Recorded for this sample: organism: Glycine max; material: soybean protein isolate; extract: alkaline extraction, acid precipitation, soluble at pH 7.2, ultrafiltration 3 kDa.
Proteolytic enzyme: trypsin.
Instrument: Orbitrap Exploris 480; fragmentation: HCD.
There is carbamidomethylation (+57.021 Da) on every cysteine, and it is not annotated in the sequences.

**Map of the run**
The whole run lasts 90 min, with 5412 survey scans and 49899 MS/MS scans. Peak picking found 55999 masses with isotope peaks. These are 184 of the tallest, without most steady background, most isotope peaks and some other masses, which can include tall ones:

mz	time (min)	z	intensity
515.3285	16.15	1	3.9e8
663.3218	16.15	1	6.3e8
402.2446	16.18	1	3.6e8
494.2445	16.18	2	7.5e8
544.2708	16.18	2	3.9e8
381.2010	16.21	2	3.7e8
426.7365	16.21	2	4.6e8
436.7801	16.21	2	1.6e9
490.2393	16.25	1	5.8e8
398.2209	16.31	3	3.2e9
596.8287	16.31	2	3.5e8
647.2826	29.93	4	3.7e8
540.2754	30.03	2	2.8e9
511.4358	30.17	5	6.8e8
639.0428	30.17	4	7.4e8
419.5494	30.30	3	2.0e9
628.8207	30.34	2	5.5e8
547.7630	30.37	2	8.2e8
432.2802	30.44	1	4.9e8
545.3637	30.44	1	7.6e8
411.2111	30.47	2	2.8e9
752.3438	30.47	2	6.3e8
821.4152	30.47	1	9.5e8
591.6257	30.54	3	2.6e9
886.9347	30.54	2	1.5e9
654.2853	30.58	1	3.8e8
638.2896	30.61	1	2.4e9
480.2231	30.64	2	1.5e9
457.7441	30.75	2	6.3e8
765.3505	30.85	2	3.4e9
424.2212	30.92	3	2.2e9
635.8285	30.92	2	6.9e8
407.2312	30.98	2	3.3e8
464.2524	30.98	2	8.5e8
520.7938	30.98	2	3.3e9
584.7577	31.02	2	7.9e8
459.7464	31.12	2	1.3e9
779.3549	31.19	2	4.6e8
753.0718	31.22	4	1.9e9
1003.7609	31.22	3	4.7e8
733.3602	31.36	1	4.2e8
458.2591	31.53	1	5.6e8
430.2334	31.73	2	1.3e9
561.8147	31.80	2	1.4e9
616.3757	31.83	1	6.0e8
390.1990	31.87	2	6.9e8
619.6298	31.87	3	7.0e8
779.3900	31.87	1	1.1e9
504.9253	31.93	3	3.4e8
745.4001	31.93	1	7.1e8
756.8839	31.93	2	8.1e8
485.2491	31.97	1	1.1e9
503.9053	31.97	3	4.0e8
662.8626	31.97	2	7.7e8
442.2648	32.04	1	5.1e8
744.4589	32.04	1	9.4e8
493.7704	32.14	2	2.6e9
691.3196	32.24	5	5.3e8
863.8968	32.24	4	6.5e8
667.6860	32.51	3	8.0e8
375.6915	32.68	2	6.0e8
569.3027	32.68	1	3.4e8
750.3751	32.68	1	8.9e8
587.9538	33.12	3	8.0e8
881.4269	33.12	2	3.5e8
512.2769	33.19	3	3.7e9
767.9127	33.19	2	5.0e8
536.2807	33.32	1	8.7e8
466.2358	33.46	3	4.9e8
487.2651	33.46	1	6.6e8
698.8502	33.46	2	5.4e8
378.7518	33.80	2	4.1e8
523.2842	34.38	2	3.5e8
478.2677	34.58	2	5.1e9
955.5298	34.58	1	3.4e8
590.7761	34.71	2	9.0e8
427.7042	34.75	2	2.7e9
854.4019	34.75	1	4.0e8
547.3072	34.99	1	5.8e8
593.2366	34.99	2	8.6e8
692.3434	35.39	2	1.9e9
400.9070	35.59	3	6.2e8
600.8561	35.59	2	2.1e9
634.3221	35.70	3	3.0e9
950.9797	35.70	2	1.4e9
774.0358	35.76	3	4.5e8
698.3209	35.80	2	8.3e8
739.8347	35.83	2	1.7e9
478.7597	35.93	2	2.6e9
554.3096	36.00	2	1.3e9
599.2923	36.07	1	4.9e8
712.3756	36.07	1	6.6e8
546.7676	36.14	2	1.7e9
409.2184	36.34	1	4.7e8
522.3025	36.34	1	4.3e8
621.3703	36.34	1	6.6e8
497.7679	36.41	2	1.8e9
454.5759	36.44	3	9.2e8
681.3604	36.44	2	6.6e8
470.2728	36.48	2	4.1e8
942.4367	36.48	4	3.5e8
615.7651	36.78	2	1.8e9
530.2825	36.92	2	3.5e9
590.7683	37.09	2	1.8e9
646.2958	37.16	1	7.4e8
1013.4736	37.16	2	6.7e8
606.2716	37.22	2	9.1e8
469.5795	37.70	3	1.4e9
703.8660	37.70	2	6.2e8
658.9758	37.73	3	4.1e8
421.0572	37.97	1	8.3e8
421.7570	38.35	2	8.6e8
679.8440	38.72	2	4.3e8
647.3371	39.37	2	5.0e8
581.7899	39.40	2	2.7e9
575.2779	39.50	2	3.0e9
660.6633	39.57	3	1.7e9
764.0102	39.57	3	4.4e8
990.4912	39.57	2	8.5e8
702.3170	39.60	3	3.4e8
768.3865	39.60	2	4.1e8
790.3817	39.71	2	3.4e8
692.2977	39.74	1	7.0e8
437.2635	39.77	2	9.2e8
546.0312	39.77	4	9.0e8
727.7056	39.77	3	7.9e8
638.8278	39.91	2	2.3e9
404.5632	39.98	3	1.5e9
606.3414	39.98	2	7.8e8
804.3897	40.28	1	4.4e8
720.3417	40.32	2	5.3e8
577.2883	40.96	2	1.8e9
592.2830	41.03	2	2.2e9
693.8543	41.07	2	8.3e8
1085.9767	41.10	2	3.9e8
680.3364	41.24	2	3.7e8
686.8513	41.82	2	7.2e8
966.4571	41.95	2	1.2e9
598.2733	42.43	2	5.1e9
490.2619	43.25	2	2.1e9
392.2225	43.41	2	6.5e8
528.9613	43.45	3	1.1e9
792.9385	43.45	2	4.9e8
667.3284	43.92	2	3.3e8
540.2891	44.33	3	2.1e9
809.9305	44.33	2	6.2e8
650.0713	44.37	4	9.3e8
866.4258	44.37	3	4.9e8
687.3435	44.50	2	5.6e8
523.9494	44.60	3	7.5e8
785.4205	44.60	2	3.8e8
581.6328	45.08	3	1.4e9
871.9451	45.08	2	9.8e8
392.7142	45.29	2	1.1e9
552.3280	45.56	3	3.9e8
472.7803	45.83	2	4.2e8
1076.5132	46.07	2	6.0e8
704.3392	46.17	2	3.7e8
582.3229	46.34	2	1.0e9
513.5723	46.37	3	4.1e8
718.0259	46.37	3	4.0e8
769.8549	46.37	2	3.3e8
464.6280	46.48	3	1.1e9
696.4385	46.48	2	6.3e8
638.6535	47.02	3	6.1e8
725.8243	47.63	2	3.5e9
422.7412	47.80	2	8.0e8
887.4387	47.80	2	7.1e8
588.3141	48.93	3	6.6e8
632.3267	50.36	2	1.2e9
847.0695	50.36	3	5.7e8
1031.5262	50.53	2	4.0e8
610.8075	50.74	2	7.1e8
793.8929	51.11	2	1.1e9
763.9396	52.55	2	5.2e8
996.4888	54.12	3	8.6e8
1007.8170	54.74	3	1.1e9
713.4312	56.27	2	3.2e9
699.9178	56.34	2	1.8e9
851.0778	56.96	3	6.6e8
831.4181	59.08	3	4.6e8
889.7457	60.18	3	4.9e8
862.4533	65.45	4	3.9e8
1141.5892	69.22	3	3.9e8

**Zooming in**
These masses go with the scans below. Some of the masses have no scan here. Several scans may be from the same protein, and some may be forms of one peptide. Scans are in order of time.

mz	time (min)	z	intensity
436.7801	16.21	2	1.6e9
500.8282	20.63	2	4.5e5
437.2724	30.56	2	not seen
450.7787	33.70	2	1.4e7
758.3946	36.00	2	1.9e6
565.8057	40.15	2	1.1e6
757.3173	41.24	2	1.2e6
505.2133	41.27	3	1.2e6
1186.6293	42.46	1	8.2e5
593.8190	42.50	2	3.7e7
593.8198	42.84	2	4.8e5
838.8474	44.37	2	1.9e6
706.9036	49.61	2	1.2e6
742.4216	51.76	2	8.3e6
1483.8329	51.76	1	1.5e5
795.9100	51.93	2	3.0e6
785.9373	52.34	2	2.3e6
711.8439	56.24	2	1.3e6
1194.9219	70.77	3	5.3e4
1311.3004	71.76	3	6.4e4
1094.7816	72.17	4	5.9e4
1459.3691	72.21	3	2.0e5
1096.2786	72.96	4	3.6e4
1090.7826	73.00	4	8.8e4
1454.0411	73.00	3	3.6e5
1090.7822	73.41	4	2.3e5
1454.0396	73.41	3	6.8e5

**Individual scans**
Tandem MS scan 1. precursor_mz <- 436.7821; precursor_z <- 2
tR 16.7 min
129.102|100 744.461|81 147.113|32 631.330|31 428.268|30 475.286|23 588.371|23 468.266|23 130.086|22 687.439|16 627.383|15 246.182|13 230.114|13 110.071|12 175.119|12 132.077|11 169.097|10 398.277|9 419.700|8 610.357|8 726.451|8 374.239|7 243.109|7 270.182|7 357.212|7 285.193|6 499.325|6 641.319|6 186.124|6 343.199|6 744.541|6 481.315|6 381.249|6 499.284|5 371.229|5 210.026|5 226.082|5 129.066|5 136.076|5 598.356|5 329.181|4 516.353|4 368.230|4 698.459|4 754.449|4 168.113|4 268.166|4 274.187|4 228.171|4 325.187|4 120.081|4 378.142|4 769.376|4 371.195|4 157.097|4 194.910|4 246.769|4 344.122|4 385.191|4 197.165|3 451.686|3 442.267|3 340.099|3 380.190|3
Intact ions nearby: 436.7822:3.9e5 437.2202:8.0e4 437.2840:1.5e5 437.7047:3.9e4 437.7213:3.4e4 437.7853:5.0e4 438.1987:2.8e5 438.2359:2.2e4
Identified fragments:
y1-H2O: 129.102
y1-NH3: 130.086
y1: 147.113
int. GV: 157.097
b2-H2O: 168.113
b2-NH3: 169.097
b2: 186.124
y2-H2O: 228.171
int. TQ: 230.114
y2: 246.182
b3-NH3: 268.166
int. GVI: 270.182
b3: 285.193
int. ITQ-H2O: 325.187
int. TQV: 329.181
int. ITQ: 343.199
y3-NH3: 357.212
int. GVIT: 371.229
y3: 374.239
b4-NH3: 381.249
b4: 398.277
precursor-NH3^2: 428.268
int. VITQ: 442.267
y4: 475.286
b5-H2O: 481.315
b5: 499.325
y5: 588.371
b6-NH3: 610.357
b6: 627.383
y6: 687.439
a7: 698.459
b7: 726.451
y7: 744.461
Ranked matches:
1) KGVITQVK (confidence 99%)
From: P34 probable thiol protease (P22895)

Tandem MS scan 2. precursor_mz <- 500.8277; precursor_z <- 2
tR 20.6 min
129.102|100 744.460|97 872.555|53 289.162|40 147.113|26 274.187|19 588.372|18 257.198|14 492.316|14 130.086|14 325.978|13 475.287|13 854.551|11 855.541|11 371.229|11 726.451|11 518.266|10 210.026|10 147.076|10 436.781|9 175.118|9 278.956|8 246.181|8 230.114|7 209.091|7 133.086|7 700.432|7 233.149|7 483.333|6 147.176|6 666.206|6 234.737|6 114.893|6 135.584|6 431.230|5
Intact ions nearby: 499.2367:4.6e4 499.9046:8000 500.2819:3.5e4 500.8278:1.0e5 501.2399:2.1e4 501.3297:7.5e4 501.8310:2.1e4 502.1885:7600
Compared with scan 1, this peptide measures about 128.09 Da heavier. Recurring here: that scan's y1, y2, y4, y5 and y7. Moved by the same mass: scan 1's b7 to 854.551 (b8 here).
Identified fragments:
y1-H2O: 129.102
y1-NH3: 130.086
y1: 147.113
int. TQ: 230.114
y2: 246.181
b2: 257.198
int. GVIT: 371.229
y8^2: 436.781
y4: 475.287
precursor-NH3^2: 492.316
y5: 588.372
y7-H2O: 726.451
y7: 744.460
b8: 854.551
y8: 872.555
Ranked matches:
1) KKGVITQVK (confidence 99%)
From: P34 probable thiol protease (P22895)

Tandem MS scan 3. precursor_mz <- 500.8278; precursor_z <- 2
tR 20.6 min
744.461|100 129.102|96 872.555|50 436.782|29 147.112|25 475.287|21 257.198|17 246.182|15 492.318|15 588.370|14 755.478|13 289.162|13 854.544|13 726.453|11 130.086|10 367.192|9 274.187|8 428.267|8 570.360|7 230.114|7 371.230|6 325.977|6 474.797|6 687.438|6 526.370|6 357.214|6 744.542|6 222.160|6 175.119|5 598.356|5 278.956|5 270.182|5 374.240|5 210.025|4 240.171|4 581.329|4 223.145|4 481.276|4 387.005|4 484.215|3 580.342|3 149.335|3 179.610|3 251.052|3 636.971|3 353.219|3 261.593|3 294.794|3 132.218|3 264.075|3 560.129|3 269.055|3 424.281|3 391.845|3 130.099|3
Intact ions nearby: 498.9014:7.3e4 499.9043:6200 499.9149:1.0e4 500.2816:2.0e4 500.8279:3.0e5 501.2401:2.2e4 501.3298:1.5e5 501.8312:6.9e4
The same precursor as scan 2 and at about the same time. Recurring here: scan 2's b8, y1, y2, y4, y5, y7, y8 and y8^2.
Identified fragments:
y1-H2O: 129.102
y1-NH3: 130.086
y1: 147.112
int. TQ: 230.114
b2-NH3: 240.171
y2: 246.182
b2: 257.198
int. GVI: 270.182
y3-NH3: 357.214
int. GVIT: 371.230
y3: 374.240
y8-NH3^2: 428.267
y8^2: 436.782
y4: 475.287
precursor-NH3^2: 492.318
b5: 526.370
y5-H2O: 570.360
y5: 588.370
y6: 687.438
y7-H2O: 726.453
y7: 744.461
b7: 755.478
b8: 854.544
y8: 872.555
Ranked matches:
1) KKGVITQVK (confidence 99%)
From: P34 probable thiol protease (P22895)

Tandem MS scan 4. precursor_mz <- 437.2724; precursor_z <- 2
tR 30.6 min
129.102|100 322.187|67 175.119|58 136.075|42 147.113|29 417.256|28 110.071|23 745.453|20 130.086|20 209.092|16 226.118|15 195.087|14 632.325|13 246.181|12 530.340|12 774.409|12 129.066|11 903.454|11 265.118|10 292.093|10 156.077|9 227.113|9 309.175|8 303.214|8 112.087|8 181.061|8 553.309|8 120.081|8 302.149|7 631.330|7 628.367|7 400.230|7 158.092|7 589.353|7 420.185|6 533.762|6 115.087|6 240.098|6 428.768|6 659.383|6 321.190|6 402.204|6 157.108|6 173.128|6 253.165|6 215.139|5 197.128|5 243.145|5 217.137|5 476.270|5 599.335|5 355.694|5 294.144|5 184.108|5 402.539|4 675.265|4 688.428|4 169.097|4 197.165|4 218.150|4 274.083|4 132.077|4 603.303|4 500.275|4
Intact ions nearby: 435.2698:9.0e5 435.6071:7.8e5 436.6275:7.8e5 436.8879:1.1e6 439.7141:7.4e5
Compared with scan 1, this peptide measures about 0.98 Da heavier. Recurring here: that scan's y1 and y2. Shifted by that mass: scan 1's b6 to 628.367, y4 to 476.270, y5 to 589.353, y6 to 688.428, y7 to 745.453.
Identified fragments:
y1-H2O: 129.102
y1-NH3: 130.086
y1: 147.113
b2-NH3: 169.097
y2: 246.181
precursor-NH3^2: 428.768
y4: 476.270
y5: 589.353
b6: 628.367
y6: 688.428
y7: 745.453
Ranked matches:
1) KGVITQ[Deamidated]VK (confidence 85%)
From: P34 probable thiol protease (P22895)

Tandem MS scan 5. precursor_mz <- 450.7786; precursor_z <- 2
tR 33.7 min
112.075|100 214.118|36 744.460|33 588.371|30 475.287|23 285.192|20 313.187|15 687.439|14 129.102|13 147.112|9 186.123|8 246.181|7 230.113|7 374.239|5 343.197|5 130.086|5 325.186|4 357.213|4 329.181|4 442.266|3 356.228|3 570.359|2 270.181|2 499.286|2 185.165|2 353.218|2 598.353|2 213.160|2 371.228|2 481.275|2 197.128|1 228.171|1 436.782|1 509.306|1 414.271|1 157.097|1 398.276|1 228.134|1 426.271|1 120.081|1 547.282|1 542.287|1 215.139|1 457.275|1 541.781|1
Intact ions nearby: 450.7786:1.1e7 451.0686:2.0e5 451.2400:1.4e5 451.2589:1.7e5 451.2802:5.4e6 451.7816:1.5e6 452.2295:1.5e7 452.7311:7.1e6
Against scan 1, this peptide measures about 27.99 Da heavier. Recurring here: that scan's y1, y2, y3, y4, y5, y6 and y7. Shifted by that mass: scan 1's b2 to 214.118, b3 to 313.187, b4 to 426.271.
Identified fragments:
a1: 129.102
y1-NH3: 130.086
y1: 147.112
int. GV: 157.097
int. VI-CO: 185.165
a2: 186.123
int. IT-H2O: 197.128
int. VI: 213.160
b2: 214.118
int. IT: 215.139
int. QV: 228.134
y2-H2O: 228.171
int. TQ: 230.113
y2: 246.181
int. GVI: 270.181
a3: 285.192
b3: 313.187
int. ITQ-H2O: 325.186
int. TQV: 329.181
int. ITQ: 343.197
y3-H2O: 356.228
y3-NH3: 357.213
int. GVIT: 371.228
y3: 374.239
a4: 398.276
b4: 426.271
precursor-NH3^2: 442.266
y4-H2O: 457.275
y4: 475.287
b5-H2O: 509.306
y5-H2O: 570.359
y5: 588.371
y6: 687.439
y7: 744.460
Ranked matches:
1) K[Formyl]GVITQVK (confidence 90%)
From: P34 probable thiol protease (P22895)

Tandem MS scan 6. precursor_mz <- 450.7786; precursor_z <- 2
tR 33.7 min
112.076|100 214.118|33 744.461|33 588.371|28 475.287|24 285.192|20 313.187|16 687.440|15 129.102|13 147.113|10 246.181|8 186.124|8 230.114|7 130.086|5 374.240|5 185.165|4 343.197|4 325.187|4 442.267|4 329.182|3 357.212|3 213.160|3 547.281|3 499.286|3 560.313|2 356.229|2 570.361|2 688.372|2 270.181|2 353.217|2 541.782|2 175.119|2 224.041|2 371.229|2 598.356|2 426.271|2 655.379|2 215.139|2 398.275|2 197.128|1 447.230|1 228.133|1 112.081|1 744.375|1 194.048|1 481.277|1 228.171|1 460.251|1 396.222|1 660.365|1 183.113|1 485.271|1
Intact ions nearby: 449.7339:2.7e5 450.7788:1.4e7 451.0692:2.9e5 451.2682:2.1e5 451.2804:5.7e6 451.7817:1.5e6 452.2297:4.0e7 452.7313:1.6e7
Same precursor as scan 5 and at about the same time. The peaks in common include that scan's b4, y1, y2, y3, y4, y5, y6 and y7.
Identified fragments:
a1: 129.102
y1-NH3: 130.086
y1: 147.113
int. VI-CO: 185.165
a2: 186.124
int. IT-H2O: 197.128
int. VI: 213.160
b2: 214.118
int. IT: 215.139
int. QV: 228.133
y2-H2O: 228.171
int. TQ: 230.114
y2: 246.181
int. GVI: 270.181
a3: 285.192
b3: 313.187
int. ITQ-H2O: 325.187
int. TQV: 329.182
int. ITQ: 343.197
y3-H2O: 356.229
y3-NH3: 357.212
int. GVIT: 371.229
y3: 374.240
a4: 398.275
b4: 426.271
precursor-NH3^2: 442.267
y4: 475.287
y5-H2O: 570.361
y5: 588.371
b6: 655.379
y6: 687.440
y7: 744.461
Ranked matches:
1) K[Formyl]GVITQVK (confidence 90%)
From: P34 probable thiol protease (P22895)

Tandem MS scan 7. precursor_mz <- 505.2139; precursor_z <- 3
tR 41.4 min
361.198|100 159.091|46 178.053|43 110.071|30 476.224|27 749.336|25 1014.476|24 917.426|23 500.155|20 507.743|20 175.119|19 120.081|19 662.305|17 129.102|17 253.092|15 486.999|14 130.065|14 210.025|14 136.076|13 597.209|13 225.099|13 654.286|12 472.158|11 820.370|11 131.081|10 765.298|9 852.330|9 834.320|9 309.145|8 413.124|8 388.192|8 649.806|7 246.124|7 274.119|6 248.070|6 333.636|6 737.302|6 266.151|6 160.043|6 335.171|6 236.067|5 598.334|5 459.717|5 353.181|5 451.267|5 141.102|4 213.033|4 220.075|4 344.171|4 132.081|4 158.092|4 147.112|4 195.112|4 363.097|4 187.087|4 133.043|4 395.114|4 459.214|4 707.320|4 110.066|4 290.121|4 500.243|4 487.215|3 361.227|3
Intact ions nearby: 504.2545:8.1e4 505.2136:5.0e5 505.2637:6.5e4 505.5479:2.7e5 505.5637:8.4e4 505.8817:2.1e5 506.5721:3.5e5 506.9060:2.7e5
Identified fragments:
immonium H: 110.071
immonium C(cam): 133.043
y1-NH3: 158.092
immonium W: 159.091
y1: 175.119
int. PP: 195.112
a2: 220.075
int. DH-CO: 225.099
int. SW-CO: 246.124
b2: 248.070
int. DH: 253.092
int. PPA: 266.151
int. SW: 274.119
y2-NH3: 344.171
int. PPAS: 353.181
y2: 361.198
b3: 363.097
int. CDH: 413.124
y7^2: 459.214
a4: 472.158
y3: 476.224
b4: 500.155
y8^2: 507.743
b5: 597.209
int. PPASWD: 654.286
y4: 662.305
a7: 737.302
y5: 749.336
b7: 765.298
y6: 820.370
b8-H2O: 834.320
b8: 852.330
y7: 917.426
y8: 1014.476
Ranked matches:
1) SCDHPPASWDWR (confidence 99%)
From: P34 probable thiol protease (P22895)

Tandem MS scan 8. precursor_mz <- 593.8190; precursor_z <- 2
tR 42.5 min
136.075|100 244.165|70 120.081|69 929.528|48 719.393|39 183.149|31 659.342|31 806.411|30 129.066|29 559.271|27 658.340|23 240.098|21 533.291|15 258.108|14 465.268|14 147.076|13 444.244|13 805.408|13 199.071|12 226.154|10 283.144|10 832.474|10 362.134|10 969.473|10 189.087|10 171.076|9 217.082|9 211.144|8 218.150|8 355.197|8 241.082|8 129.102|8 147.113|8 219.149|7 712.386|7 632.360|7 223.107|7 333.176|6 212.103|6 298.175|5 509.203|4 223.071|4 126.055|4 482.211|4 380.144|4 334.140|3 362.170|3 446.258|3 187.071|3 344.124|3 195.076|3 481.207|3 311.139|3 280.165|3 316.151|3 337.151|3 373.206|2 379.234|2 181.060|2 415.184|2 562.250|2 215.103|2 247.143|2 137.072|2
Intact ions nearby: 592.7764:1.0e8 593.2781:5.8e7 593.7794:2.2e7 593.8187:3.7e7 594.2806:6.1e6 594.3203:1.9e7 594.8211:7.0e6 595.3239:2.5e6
Identified fragments:
y1-H2O: 129.102
y1: 147.113
y2: 218.150
b2-H2O: 240.098
b2-NH3: 241.082
b2: 258.108
int. PIS-H2O: 280.165
int. PIS: 298.175
y3-NH3: 316.151
y3: 333.176
b3-H2O: 337.151
y4: 446.258
y9^2: 465.268
y5: 533.291
y6: 632.360
y7: 719.393
y8: 832.474
y9: 929.528
Ranked matches:
1) EQPISVSIDAK (confidence 99%)
From: P34 probable thiol protease (P22895)

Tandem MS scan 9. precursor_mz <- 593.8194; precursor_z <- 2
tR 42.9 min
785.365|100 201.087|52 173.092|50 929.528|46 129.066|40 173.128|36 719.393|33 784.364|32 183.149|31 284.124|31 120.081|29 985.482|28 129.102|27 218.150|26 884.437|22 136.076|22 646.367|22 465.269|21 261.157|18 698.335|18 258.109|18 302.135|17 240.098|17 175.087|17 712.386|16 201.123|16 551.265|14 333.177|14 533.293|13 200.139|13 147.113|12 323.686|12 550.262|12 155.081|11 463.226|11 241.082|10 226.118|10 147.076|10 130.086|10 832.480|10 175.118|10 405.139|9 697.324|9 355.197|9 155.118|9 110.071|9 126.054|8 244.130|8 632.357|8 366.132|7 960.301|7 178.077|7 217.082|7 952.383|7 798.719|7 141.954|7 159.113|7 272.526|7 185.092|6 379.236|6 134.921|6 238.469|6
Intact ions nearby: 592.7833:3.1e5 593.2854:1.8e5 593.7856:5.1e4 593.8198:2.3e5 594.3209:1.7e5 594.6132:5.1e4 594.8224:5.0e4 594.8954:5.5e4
Same precursor as scan 8 and at about the same time. Shared peaks include that scan's y2, y3, y5, y6, y7, y8, y9 and y9^2.
Identified fragments:
y1-H2O: 129.102
y1-NH3: 130.086
y1: 147.113
y2-H2O: 200.139
y2-NH3: 201.123
y2: 218.150
b2-H2O: 240.098
b2-NH3: 241.082
b2: 258.109
y3: 333.177
y9^2: 465.269
y5: 533.293
y6: 632.357
y7: 719.393
y8: 832.480
y9: 929.528
Ranked matches:
1) EQPISVSIDAK (confidence 99%)
From: P34 probable thiol protease (P22895)

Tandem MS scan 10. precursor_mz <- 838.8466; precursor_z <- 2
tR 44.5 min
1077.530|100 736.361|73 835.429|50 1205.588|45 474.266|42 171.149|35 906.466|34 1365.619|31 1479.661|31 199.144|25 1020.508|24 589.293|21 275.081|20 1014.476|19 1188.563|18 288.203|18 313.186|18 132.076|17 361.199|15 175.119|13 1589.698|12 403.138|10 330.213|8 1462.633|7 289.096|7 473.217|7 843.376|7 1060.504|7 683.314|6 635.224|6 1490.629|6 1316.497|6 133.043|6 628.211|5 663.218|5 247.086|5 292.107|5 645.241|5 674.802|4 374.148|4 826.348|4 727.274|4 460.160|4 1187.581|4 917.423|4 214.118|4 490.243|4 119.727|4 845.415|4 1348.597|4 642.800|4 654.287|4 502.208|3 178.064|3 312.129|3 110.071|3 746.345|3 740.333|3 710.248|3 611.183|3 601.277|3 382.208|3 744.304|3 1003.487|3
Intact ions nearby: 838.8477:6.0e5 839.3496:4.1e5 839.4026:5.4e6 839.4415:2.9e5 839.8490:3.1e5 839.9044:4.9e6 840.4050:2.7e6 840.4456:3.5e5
Identified fragments:
immonium H: 110.071
immonium C(cam): 133.043
y1: 175.119
y2: 361.199
a5: 635.224
b5: 663.218
y7: 917.423
y8: 1014.476
b11: 1316.497
Ranked matches:
1) YSCDHPPASWDWR (confidence 45%)
From: P34 probable thiol protease (P22895), if the peptide is right

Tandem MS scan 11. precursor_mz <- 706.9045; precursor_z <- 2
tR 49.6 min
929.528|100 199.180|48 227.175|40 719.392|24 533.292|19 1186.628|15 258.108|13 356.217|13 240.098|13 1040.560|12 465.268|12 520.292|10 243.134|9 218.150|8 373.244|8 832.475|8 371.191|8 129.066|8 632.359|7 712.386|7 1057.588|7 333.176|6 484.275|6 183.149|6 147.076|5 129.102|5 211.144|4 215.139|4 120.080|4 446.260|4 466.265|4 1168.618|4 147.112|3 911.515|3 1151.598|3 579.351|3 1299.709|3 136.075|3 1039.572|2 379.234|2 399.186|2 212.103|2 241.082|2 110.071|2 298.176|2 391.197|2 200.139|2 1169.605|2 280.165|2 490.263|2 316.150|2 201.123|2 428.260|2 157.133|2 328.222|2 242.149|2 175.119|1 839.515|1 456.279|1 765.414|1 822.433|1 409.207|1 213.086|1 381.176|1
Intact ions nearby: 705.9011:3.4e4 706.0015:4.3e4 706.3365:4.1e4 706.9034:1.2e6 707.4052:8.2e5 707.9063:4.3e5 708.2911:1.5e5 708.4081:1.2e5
Relative to scan 9, this peptide measures about 226.17 Da heavier. The peaks in common include that scan's y2, y3, y5, y6, y7, y8, y9 and y9^2. Moved by the same mass: scan 9's b2 to 484.275 (b4 here).
Identified fragments:
y1-H2O: 129.102
y1: 147.112
int. PI-CO: 183.149
a2: 199.180
y2-H2O: 200.139
y2-NH3: 201.123
int. PI: 211.144
int. LE-CO: 215.139
y2: 218.150
b2: 227.175
int. EQ-H2O: 240.098
int. LE: 243.134
int. EQ: 258.108
int. PIS-H2O: 280.165
int. PIS: 298.176
y3-NH3: 316.150
a3: 328.222
y3: 333.176
b3: 356.217
int. LEQ: 371.191
y4: 446.260
a4: 456.279
y9^2: 465.268
b4-H2O: 466.265
b4: 484.275
y10-H2O^2: 520.292
y5: 533.292
y6: 632.359
y7: 719.392
y8: 832.475
y9-H2O: 911.515
y9: 929.528
y10-H2O: 1039.572
y10-NH3: 1040.560
y10: 1057.588
y11-H2O: 1168.618
y11-NH3: 1169.605
y11: 1186.628
y12: 1299.709
Ranked matches:
1) ILEQPISVSIDAK (confidence 99%)
From: P34 probable thiol protease (P22895)

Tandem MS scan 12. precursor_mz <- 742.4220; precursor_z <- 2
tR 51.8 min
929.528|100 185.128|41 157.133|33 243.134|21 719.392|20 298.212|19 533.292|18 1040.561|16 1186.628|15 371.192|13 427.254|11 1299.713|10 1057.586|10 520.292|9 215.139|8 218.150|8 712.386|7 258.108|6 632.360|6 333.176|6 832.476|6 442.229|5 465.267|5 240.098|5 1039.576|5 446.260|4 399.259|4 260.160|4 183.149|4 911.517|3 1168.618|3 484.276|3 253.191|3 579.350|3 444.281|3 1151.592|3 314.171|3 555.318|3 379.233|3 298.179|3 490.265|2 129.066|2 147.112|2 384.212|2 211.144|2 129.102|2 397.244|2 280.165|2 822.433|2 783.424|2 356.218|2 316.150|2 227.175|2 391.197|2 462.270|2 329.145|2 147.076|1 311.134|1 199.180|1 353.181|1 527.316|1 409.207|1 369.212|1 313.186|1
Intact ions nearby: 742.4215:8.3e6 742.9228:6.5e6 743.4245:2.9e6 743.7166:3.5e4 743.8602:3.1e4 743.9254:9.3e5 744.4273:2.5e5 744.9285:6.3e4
Relative to scan 11, this peptide measures about 71.04 Da heavier. The peaks in common include scan 11's y6, y7, y8, y9, y9^2, y10, y11 and y12. Shifted by that mass: that scan's b2 to 298.212 (b3 here), b3 to 427.254 (b4 here), b4 to 555.318 (b5 here).
Identified fragments:
y1-H2O: 129.102
y1: 147.112
a2: 157.133
int. PI-CO: 183.149
b2: 185.128
int. IL-CO: 199.180
int. PI: 211.144
int. LE-CO: 215.139
y2: 218.150
int. IL: 227.175
int. EQ-H2O: 240.098
int. LE: 243.134
int. EQ: 258.108
b3: 298.212
y3-NH3: 316.150
y3: 333.176
int. LEQ-H2O: 353.181
int. ILE: 356.218
int. LEQ: 371.192
int. PISV: 397.244
a4: 399.259
b4: 427.254
y4: 446.260
y9^2: 465.267
int. ILEQ: 484.276
y10-H2O^2: 520.292
a5: 527.316
y5: 533.292
b5: 555.318
y6: 632.360
y7: 719.392
y8: 832.476
y9-H2O: 911.517
y9: 929.528
y10-H2O: 1039.576
y10-NH3: 1040.561
y10: 1057.586
y11-H2O: 1168.618
y11: 1186.628
y12: 1299.713
Ranked matches:
1) AILEQPISVSIDAK (confidence 99%)
From: P34 probable thiol protease (P22895)

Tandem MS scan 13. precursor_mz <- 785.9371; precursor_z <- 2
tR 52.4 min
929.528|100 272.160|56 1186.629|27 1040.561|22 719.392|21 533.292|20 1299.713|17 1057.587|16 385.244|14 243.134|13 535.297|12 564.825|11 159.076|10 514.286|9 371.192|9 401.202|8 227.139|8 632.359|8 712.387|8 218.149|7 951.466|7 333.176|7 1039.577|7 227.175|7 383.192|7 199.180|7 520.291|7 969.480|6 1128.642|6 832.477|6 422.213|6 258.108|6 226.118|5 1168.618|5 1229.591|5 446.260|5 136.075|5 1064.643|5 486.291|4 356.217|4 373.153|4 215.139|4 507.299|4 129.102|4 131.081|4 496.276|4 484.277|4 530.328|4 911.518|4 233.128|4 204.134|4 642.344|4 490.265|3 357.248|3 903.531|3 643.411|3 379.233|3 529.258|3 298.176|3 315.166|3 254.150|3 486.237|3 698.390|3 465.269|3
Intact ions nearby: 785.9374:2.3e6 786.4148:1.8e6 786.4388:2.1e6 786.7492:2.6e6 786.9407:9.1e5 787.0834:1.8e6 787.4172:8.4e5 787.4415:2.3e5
Relative to scan 12, this peptide measures about 87.03 Da heavier. The peaks in common include that scan's y6, y7, y8, y9, y9^2, y10, y11 and y12. Shifted by that mass: that scan's b2 to 272.160 (b3 here), b3 to 385.244 (b4 here), b4 to 514.286 (b5 here), b5 to 642.344 (b6 here).
Identified fragments:
y1-H2O: 129.102
a2: 131.081
b2: 159.076
int. IL-CO: 199.180
int. LE-CO: 215.139
y2: 218.149
int. QP: 226.118
int. IL: 227.175
int. LE: 243.134
b3-H2O: 254.150
int. EQ: 258.108
b3: 272.160
int. PIS: 298.176
y3-H2O: 315.166
y3: 333.176
int. ILE: 356.217
a4: 357.248
int. LEQ: 371.192
b4: 385.244
y4: 446.260
y9^2: 465.269
int. ILEQ: 484.277
a5: 486.291
b5-H2O: 496.276
b5: 514.286
y10-H2O^2: 520.291
y5: 533.292
y6: 632.359
b6: 642.344
y13-NH3^2: 698.390
y7: 719.392
y8: 832.477
y9-H2O: 911.518
y9: 929.528
y10-H2O: 1039.577
y10-NH3: 1040.561
y10: 1057.587
y11-H2O: 1168.618
y11: 1186.629
y12: 1299.713
Ranked matches:
1) SAILEQPISVSIDAK (confidence 99%)
From: P34 probable thiol protease (P22895)

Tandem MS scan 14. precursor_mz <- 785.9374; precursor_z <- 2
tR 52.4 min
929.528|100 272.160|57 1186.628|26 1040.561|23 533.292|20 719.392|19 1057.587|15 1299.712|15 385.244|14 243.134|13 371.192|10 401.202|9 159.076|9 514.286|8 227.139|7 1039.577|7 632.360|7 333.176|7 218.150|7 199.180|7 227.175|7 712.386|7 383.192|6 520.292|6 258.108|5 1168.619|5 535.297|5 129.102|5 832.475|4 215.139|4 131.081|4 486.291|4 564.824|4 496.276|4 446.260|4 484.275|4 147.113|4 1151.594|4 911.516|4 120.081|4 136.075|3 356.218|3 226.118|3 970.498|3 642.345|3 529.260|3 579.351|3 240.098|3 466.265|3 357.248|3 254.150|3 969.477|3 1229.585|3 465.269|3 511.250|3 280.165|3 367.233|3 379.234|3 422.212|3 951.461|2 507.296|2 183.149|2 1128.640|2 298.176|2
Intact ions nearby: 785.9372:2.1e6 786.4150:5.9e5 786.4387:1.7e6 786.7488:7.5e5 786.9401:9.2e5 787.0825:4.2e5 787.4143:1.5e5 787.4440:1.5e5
The same precursor as scan 13 and at about the same time. Shared peaks include that scan's y6, y7, y8, y9, y9^2, y10, y11 and y12.
Identified fragments:
y1-H2O: 129.102
a2: 131.081
y1: 147.113
b2: 159.076
int. IL-CO: 199.180
int. LE-CO: 215.139
y2: 218.150
int. QP: 226.118
int. IL: 227.175
int. EQ-H2O: 240.098
int. LE: 243.134
b3-H2O: 254.150
int. EQ: 258.108
b3: 272.160
int. PIS-H2O: 280.165
int. PIS: 298.176
y3: 333.176
int. ILE: 356.218
a4: 357.248
b4-H2O: 367.233
int. LEQ: 371.192
b4: 385.244
y4: 446.260
y9^2: 465.269
int. ILEQ: 484.275
a5: 486.291
b5-H2O: 496.276
b5: 514.286
y10-H2O^2: 520.292
y5: 533.292
y6: 632.360
b6: 642.345
y7: 719.392
y8: 832.475
y9-H2O: 911.516
y9: 929.528
y10-H2O: 1039.577
y10-NH3: 1040.561
y10: 1057.587
y11-H2O: 1168.619
y11: 1186.628
y12: 1299.712
Ranked matches:
1) SAILEQPISVSIDAK (confidence 99%)
From: P34 probable thiol protease (P22895)

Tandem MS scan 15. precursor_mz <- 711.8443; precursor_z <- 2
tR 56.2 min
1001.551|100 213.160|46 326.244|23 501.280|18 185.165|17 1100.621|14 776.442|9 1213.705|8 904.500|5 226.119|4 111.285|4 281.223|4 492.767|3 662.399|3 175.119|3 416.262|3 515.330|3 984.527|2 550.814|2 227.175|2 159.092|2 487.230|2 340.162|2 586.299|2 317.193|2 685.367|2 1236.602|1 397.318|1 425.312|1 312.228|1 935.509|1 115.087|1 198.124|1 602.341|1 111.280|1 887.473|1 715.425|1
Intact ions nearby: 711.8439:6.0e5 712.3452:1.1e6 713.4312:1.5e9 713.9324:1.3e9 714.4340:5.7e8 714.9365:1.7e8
Identified fragments:
immonium W: 159.092
y1: 175.119
y3: 416.262
y4: 602.341
y5: 715.425
y7: 935.509
y10: 1236.602
Ranked matches:
1) WGEDGYIWIQR (confidence 90%)
From: P34 probable thiol protease (P22895)

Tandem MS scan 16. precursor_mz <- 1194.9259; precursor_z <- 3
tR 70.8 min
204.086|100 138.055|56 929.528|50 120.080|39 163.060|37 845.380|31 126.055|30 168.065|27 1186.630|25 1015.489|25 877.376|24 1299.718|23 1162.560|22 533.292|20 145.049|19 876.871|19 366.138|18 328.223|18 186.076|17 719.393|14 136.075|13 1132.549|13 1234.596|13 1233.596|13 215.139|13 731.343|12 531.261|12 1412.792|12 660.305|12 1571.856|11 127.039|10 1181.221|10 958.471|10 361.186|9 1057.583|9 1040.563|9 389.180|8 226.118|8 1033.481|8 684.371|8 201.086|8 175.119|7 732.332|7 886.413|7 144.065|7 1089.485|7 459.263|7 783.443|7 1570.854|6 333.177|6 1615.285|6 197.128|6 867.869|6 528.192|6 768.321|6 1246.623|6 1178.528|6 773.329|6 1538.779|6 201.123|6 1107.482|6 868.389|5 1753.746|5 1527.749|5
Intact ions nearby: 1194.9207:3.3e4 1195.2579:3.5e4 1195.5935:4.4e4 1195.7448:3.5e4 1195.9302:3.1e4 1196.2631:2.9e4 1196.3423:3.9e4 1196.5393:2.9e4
Compared with scan 14, the neutral mass is about 2011.90 Da heavier. The peaks in common include scan 14's y3, y5, y7, y9, y10, y11 and y12.
Identified fragments:
immonium F: 120.080
b2-H2O: 197.128
y2-NH3: 201.123
b2: 215.139
b3: 328.223
y3: 333.177
b4: 459.263
y5: 533.292
y7: 719.393
y9: 929.528
y10-NH3: 1040.563
y10: 1057.583
b10-H2O: 1089.485
b10: 1107.482
y11: 1186.630
y12: 1299.718
y13: 1412.792
y15: 1570.854
y15 iso1: 1571.856
Ranked matches:
1) TLIMSDESTESETEQAFLSAILEQPISVSIDAK (confidence 90%)
From: P34 probable thiol protease (P22895)

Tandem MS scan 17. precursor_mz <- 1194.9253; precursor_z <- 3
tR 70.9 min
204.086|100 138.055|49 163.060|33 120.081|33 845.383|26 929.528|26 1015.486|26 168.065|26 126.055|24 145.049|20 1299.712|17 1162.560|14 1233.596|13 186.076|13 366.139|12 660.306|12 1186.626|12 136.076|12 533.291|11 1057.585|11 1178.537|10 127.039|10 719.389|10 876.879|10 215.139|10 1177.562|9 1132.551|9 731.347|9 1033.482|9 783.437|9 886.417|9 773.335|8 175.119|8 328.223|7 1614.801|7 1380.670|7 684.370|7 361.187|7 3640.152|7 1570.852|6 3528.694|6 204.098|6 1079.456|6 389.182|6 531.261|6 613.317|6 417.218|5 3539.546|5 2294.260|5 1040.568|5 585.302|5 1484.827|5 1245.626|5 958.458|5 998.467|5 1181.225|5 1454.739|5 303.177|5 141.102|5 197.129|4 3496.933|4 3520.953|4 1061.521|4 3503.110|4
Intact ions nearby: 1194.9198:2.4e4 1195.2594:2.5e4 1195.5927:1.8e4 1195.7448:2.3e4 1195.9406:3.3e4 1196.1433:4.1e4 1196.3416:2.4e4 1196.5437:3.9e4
Same precursor as scan 16 and at about the same time. The peaks in common include that scan's b3, y5, y7, y9, y10, y11, y12 and y15.
Identified fragments:
immonium F: 120.081
b2-H2O: 197.129
b2: 215.139
b3: 328.223
y5: 533.291
y11-NH3^2: 585.302
y7: 719.389
y9: 929.528
y10-NH3: 1040.568
y10: 1057.585
y11: 1186.626
y12: 1299.712
y15: 1570.852
Ranked matches:
1) TLIMSDESTESETEQAFLSAILEQPISVSIDAK (confidence 90%)
From: P34 probable thiol protease (P22895)

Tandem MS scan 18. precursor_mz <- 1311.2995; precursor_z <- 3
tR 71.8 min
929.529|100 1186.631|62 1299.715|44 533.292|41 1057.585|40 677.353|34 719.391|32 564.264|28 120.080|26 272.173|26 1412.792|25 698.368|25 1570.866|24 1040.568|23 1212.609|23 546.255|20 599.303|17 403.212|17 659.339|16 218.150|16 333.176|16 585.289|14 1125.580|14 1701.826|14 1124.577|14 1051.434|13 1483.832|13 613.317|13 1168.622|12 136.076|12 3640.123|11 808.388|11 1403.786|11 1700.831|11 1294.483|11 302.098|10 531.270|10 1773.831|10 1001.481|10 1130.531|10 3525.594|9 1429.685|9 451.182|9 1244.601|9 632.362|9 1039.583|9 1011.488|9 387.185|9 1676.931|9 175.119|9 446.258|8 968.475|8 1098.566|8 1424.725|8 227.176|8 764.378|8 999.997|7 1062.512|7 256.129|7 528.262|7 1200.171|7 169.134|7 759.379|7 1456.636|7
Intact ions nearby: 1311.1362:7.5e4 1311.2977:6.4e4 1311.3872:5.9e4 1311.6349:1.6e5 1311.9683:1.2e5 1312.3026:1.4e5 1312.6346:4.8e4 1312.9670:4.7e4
Compared with scan 16, the neutral mass is about 349.12 Da heavier. Recurring here: that scan's y5, y7, y9, y10, y11, y12, y13 and y15. Shifted by that mass: that scan's b2 to 564.264 (b5 here), b3 to 677.353 (b6 here), b4 to 808.388 (b7 here).
Identified fragments:
immonium F: 120.080
immonium Y: 136.076
y2: 218.150
int. LI: 227.176
y3: 333.176
int. SIDA: 387.185
y4: 446.258
b4: 451.182
y5: 533.292
b5-H2O: 546.255
b5: 564.264
y6: 632.362
b6-H2O: 659.339
b6: 677.353
y7: 719.391
b7: 808.388
y9: 929.529
y10-H2O: 1039.583
y10-NH3: 1040.568
y10: 1057.585
y11-H2O: 1168.622
y11: 1186.631
y12: 1299.715
y13: 1412.792
y14: 1483.832
y15: 1570.866
Ranked matches:
1) GYETLIMSDESTESETEQAFLSAILEQPISVSIDAK (confidence 99%)
From: P34 probable thiol protease (P22895)

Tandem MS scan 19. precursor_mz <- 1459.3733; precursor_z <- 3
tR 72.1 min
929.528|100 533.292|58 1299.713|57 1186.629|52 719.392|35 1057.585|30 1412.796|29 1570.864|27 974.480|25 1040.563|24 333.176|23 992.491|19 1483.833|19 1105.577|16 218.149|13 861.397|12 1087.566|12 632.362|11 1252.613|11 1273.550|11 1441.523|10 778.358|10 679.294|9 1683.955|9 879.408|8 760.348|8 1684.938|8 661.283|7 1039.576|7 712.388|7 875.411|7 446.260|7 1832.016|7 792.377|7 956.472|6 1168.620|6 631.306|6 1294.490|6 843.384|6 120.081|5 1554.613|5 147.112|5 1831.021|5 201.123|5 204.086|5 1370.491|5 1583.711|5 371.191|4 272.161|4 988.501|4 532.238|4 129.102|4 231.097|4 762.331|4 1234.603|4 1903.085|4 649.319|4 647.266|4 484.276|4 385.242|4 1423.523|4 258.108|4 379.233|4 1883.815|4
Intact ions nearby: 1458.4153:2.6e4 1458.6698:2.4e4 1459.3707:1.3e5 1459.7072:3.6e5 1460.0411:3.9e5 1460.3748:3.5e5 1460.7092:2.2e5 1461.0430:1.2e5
Compared with scan 18, the neutral mass is about 444.22 Da heavier. The peaks in common include scan 18's y7, y9, y10, y11, y12, y13, y14 and y15. Moved by the same mass: scan 18's b7 to 1252.613 (b11 here).
Identified fragments:
immonium F: 120.081
y1-H2O: 129.102
y1: 147.112
b2: 201.123
y2: 218.149
int. ET: 231.097
int. EQ: 258.108
int. LSA: 272.161
y3: 333.176
int. LEQ: 371.191
int. LSAI: 385.242
y4: 446.260
int. ILEQ: 484.276
y5: 533.292
b6-H2O: 631.306
y6: 632.362
b6: 649.319
y7: 719.392
b7-H2O: 760.348
b7: 778.358
b8-H2O: 861.397
b8: 879.408
y9: 929.528
b9-H2O: 974.480
b9: 992.491
y10-H2O: 1039.576
y10-NH3: 1040.563
y10: 1057.585
b10-H2O: 1087.566
b10: 1105.577
y11-H2O: 1168.620
y11: 1186.629
b11-H2O: 1234.603
b11: 1252.613
y12: 1299.713
y13: 1412.796
y14: 1483.833
y15: 1570.864
b14: 1583.711
y16: 1683.955
y17: 1831.021
y17 iso1: 1832.016
Ranked matches:
1) VTIDGYETLIM[Oxidation]SDESTESETEQAFLSAILEQPISVSIDAK (confidence 99%)
From: P34 probable thiol protease (P22895)

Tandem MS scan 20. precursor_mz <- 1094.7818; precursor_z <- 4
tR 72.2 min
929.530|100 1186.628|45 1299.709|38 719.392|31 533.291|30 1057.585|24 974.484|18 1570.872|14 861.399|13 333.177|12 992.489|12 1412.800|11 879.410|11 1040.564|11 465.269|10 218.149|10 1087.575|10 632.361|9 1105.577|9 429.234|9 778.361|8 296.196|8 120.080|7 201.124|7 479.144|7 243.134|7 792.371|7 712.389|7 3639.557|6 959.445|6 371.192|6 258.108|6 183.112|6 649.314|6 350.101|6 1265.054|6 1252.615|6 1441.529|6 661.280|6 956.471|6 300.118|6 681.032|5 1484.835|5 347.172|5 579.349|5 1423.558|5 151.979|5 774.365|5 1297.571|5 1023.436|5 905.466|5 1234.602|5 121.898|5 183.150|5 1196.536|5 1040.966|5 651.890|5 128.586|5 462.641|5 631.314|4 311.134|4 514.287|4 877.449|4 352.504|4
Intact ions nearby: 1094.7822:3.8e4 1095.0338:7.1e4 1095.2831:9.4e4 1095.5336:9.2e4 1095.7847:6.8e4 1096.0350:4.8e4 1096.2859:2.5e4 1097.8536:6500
The same neutral mass as scan 19, at another charge and at about the same time. Recurring here: that scan's y6, y7, y9, y10, y11, y12, y13 and y15.
Identified fragments:
immonium F: 120.080
b2-H2O: 183.112
b2: 201.124
y2: 218.149
int. LE: 243.134
int. EQ: 258.108
b3-H2O: 296.196
y3: 333.177
int. QAF: 347.172
int. M[Oxidation]SD: 350.101
int. LEQ: 371.192
b4: 429.234
y9^2: 465.269
int. M[Oxidation]SDE: 479.144
y5: 533.291
b6-H2O: 631.314
y6: 632.361
b6: 649.314
y7: 719.392
b7: 778.361
b8-H2O: 861.399
b8: 879.410
y9: 929.530
b9-H2O: 974.484
b9: 992.489
y10-NH3: 1040.564
y10: 1057.585
b10-H2O: 1087.575
b10: 1105.577
y11: 1186.628
b11-H2O: 1234.602
b11: 1252.615
y12: 1299.709
y13: 1412.800
y15: 1570.872
Ranked matches:
1) VTIDGYETLIM[Oxidation]SDESTESETEQAFLSAILEQPISVSIDAK (confidence 90%)
From: P34 probable thiol protease (P22895)

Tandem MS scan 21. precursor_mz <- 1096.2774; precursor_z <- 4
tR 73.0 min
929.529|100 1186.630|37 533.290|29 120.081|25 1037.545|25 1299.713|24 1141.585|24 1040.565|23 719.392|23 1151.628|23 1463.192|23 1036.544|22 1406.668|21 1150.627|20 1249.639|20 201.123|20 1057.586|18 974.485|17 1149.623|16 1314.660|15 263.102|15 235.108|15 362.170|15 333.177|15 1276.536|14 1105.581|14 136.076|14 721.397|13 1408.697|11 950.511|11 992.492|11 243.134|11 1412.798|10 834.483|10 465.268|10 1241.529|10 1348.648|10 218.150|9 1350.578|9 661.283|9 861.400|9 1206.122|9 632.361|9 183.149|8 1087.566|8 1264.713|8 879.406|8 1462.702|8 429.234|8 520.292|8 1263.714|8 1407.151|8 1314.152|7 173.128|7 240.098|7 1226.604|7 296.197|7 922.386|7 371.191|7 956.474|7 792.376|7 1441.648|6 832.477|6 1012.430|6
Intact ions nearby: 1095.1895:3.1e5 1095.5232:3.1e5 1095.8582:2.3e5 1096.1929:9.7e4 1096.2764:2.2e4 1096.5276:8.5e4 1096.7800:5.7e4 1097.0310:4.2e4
Compared with scan 20, this peptide measures about 5.98 Da heavier. Shared peaks include that scan's y6, y7, y9, y9^2, y10, y11, y12 and y13.
Identified fragments:
immonium F: 120.081
immonium Y: 136.076
a2: 173.128
b2: 201.123
y2: 218.150
int. LE: 243.134
b3-H2O: 296.197
y3: 333.177
int. LEQ: 371.191
b4: 429.234
y9^2: 465.268
y10-H2O^2: 520.292
y5: 533.290
y6: 632.361
y7: 719.392
y8: 832.477
b8-H2O: 861.400
b8: 879.406
y9: 929.529
b9-H2O: 974.485
b9: 992.492
y10-NH3: 1040.565
y10: 1057.586
b10-H2O: 1087.566
b10: 1105.581
y11: 1186.630
y22^2: 1206.122
y23^2: 1249.639
y12: 1299.713
y24^2: 1314.152
y24^2 iso1: 1314.660
y13: 1412.798
Ranked matches:
1) VTIDGYETLIMSDESTESETEQAFLSAILEQPISVSIDAK + a sodium ion in place of a proton (+21.982 Da) (site open) (confidence 90%)
From: P34 probable thiol protease (P22895)

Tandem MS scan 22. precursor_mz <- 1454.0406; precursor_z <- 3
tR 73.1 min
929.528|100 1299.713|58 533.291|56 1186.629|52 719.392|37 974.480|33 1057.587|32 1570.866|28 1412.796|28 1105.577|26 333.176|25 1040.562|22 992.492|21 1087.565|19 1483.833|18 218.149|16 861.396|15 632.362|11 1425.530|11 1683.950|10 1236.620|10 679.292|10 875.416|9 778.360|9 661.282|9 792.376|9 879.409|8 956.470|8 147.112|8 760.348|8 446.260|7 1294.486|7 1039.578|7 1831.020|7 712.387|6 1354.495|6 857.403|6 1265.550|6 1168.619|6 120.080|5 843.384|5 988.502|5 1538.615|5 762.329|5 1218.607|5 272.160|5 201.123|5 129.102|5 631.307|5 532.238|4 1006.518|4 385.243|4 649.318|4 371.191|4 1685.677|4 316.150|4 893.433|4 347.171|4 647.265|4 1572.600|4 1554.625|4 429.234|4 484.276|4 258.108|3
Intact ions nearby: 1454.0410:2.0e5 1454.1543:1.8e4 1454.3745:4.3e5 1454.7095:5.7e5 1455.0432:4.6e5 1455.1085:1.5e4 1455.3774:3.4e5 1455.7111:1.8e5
Against scan 19, this peptide measures about 16.00 Da lighter. Recurring here: scan 19's y10, y11, y12, y13, y14, y15, y16 and y17. Shifted by that mass: scan 19's b11 to 1236.620.
Identified fragments:
immonium F: 120.080
y1-H2O: 129.102
y1: 147.112
b2: 201.123
y2: 218.149
int. EQ: 258.108
int. LSA: 272.160
y3-NH3: 316.150
y3: 333.176
int. QAF: 347.171
int. LEQ: 371.191
int. LSAI: 385.243
b4: 429.234
y4: 446.260
int. ILEQ: 484.276
y5: 533.291
b6-H2O: 631.307
y6: 632.362
b6: 649.318
y7: 719.392
b7-H2O: 760.348
b7: 778.360
b8-H2O: 861.396
b8: 879.409
y9: 929.528
b9-H2O: 974.480
b9: 992.492
y10-H2O: 1039.578
y10-NH3: 1040.562
y10: 1057.587
b10-H2O: 1087.565
b10: 1105.577
y11-H2O: 1168.619
y11: 1186.629
b11-H2O: 1218.607
b11: 1236.620
y12: 1299.713
y13: 1412.796
y14: 1483.833
y15: 1570.866
y16: 1683.950
y17: 1831.020
Ranked matches:
1) VTIDGYETLIMSDESTESETEQAFLSAILEQPISVSIDAK (confidence 99%)
From: P34 probable thiol protease (P22895)

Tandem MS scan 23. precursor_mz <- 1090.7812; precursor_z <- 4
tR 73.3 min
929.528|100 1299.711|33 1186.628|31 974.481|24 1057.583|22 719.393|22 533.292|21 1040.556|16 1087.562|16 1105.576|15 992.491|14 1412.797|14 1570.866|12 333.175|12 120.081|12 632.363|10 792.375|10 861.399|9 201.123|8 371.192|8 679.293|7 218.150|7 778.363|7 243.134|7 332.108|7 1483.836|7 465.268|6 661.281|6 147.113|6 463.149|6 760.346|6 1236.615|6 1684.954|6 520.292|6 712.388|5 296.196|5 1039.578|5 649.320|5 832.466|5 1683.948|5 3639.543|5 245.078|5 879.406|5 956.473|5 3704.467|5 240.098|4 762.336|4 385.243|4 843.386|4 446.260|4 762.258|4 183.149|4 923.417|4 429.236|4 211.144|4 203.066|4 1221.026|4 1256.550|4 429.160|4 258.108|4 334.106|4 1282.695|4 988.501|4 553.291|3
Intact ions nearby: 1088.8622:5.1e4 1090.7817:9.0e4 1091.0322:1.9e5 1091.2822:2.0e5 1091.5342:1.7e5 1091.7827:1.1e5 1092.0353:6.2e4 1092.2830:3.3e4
The same neutral mass as scan 22, in a different charge state and at about the same time. Shared peaks include scan 22's y9, y10, y11, y12, y13, y14, y15 and y16.
Identified fragments:
immonium F: 120.081
y1: 147.113
int. PI-CO: 183.149
b2: 201.123
int. SD: 203.066
int. PI: 211.144
y2: 218.150
int. EQ-H2O: 240.098
int. LE: 243.134
int. DE: 245.078
int. EQ: 258.108
b3-H2O: 296.196
int. SDE: 332.108
y3: 333.175
int. MSD: 334.106
int. LEQ: 371.192
int. LSAI: 385.243
b4: 429.236
y4: 446.260
int. MSDE: 463.149
y9^2: 465.268
y10-H2O^2: 520.292
y5: 533.292
y6: 632.363
b6: 649.320
y7: 719.393
b7-H2O: 760.346
b7: 778.363
b8-H2O: 861.399
b8: 879.406
y9: 929.528
b9-H2O: 974.481
b9: 992.491
y10-H2O: 1039.578
y10-NH3: 1040.556
y10: 1057.583
b10-H2O: 1087.562
b10: 1105.576
y11: 1186.628
b11: 1236.615
y12-NH3: 1282.695
y12: 1299.711
y13: 1412.797
y14: 1483.836
y15: 1570.866
y16: 1683.948
y16 iso1: 1684.954
Ranked matches:
1) VTIDGYETLIMSDESTESETEQAFLSAILEQPISVSIDAK (confidence 99%)
From: P34 probable thiol protease (P22895)

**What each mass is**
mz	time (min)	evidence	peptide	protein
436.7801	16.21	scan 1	KGVITQVK	P34 probable thiol protease (P22895)
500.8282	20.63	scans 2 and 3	KKGVITQVK	P34 probable thiol protease (P22895)
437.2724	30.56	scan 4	KGVITQ[Deamidated]VK	P34 probable thiol protease (P22895)
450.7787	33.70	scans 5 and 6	K[Formyl]GVITQVK	P34 probable thiol protease (P22895)
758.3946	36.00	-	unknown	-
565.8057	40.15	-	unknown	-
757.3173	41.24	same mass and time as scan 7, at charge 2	SCDHPPASWDWR	P34 probable thiol protease (P22895)
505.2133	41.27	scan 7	SCDHPPASWDWR	P34 probable thiol protease (P22895)
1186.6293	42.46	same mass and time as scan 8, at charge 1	EQPISVSIDAK	P34 probable thiol protease (P22895)
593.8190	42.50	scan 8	EQPISVSIDAK	P34 probable thiol protease (P22895)
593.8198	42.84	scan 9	EQPISVSIDAK	P34 probable thiol protease (P22895)
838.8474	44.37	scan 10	YSCDHPPASWDWR (only a guess)	P34 probable thiol protease (P22895), if the peptide is right
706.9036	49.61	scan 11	ILEQPISVSIDAK	P34 probable thiol protease (P22895)
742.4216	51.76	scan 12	AILEQPISVSIDAK	P34 probable thiol protease (P22895)
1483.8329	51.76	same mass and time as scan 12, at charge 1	AILEQPISVSIDAK	P34 probable thiol protease (P22895)
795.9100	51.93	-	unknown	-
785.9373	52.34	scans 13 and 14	SAILEQPISVSIDAK	P34 probable thiol protease (P22895)
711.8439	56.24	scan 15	WGEDGYIWIQR	P34 probable thiol protease (P22895)
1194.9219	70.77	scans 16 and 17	TLIMSDESTESETEQAFLSAILEQPISVSIDAK	P34 probable thiol protease (P22895)
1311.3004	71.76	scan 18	GYETLIMSDESTESETEQAFLSAILEQPISVSIDAK	P34 probable thiol protease (P22895)
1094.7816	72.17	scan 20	VTIDGYETLIM[Oxidation]SDESTESETEQAFLSAILEQPISVSIDAK	P34 probable thiol protease (P22895)
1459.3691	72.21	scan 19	VTIDGYETLIM[Oxidation]SDESTESETEQAFLSAILEQPISVSIDAK	P34 probable thiol protease (P22895)
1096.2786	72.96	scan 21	VTIDGYETLIMSDESTESETEQAFLSAILEQPISVSIDAK and a sodium ion in place of a proton (+21.982 Da), position not fixed by the fragments	P34 probable thiol protease (P22895)
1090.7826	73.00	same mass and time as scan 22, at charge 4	VTIDGYETLIMSDESTESETEQAFLSAILEQPISVSIDAK	P34 probable thiol protease (P22895)
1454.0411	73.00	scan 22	VTIDGYETLIMSDESTESETEQAFLSAILEQPISVSIDAK	P34 probable thiol protease (P22895)
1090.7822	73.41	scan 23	VTIDGYETLIMSDESTESETEQAFLSAILEQPISVSIDAK	P34 probable thiol protease (P22895)
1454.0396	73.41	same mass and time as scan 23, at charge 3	VTIDGYETLIMSDESTESETEQAFLSAILEQPISVSIDAK	P34 probable thiol protease (P22895)

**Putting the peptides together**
- Scans 1, 2, 3, 4, 5, 6, 7, 8, 9, 11, 12, 13, 14, 15, 16, 17, 18, 19, 20, 21, 22 and 23: 11 peptides of P34 probable thiol protease (P22895). These scans cover residues 131-151, 239-278 and 327-337 of its 379 residues. Scan 10 may belong here too.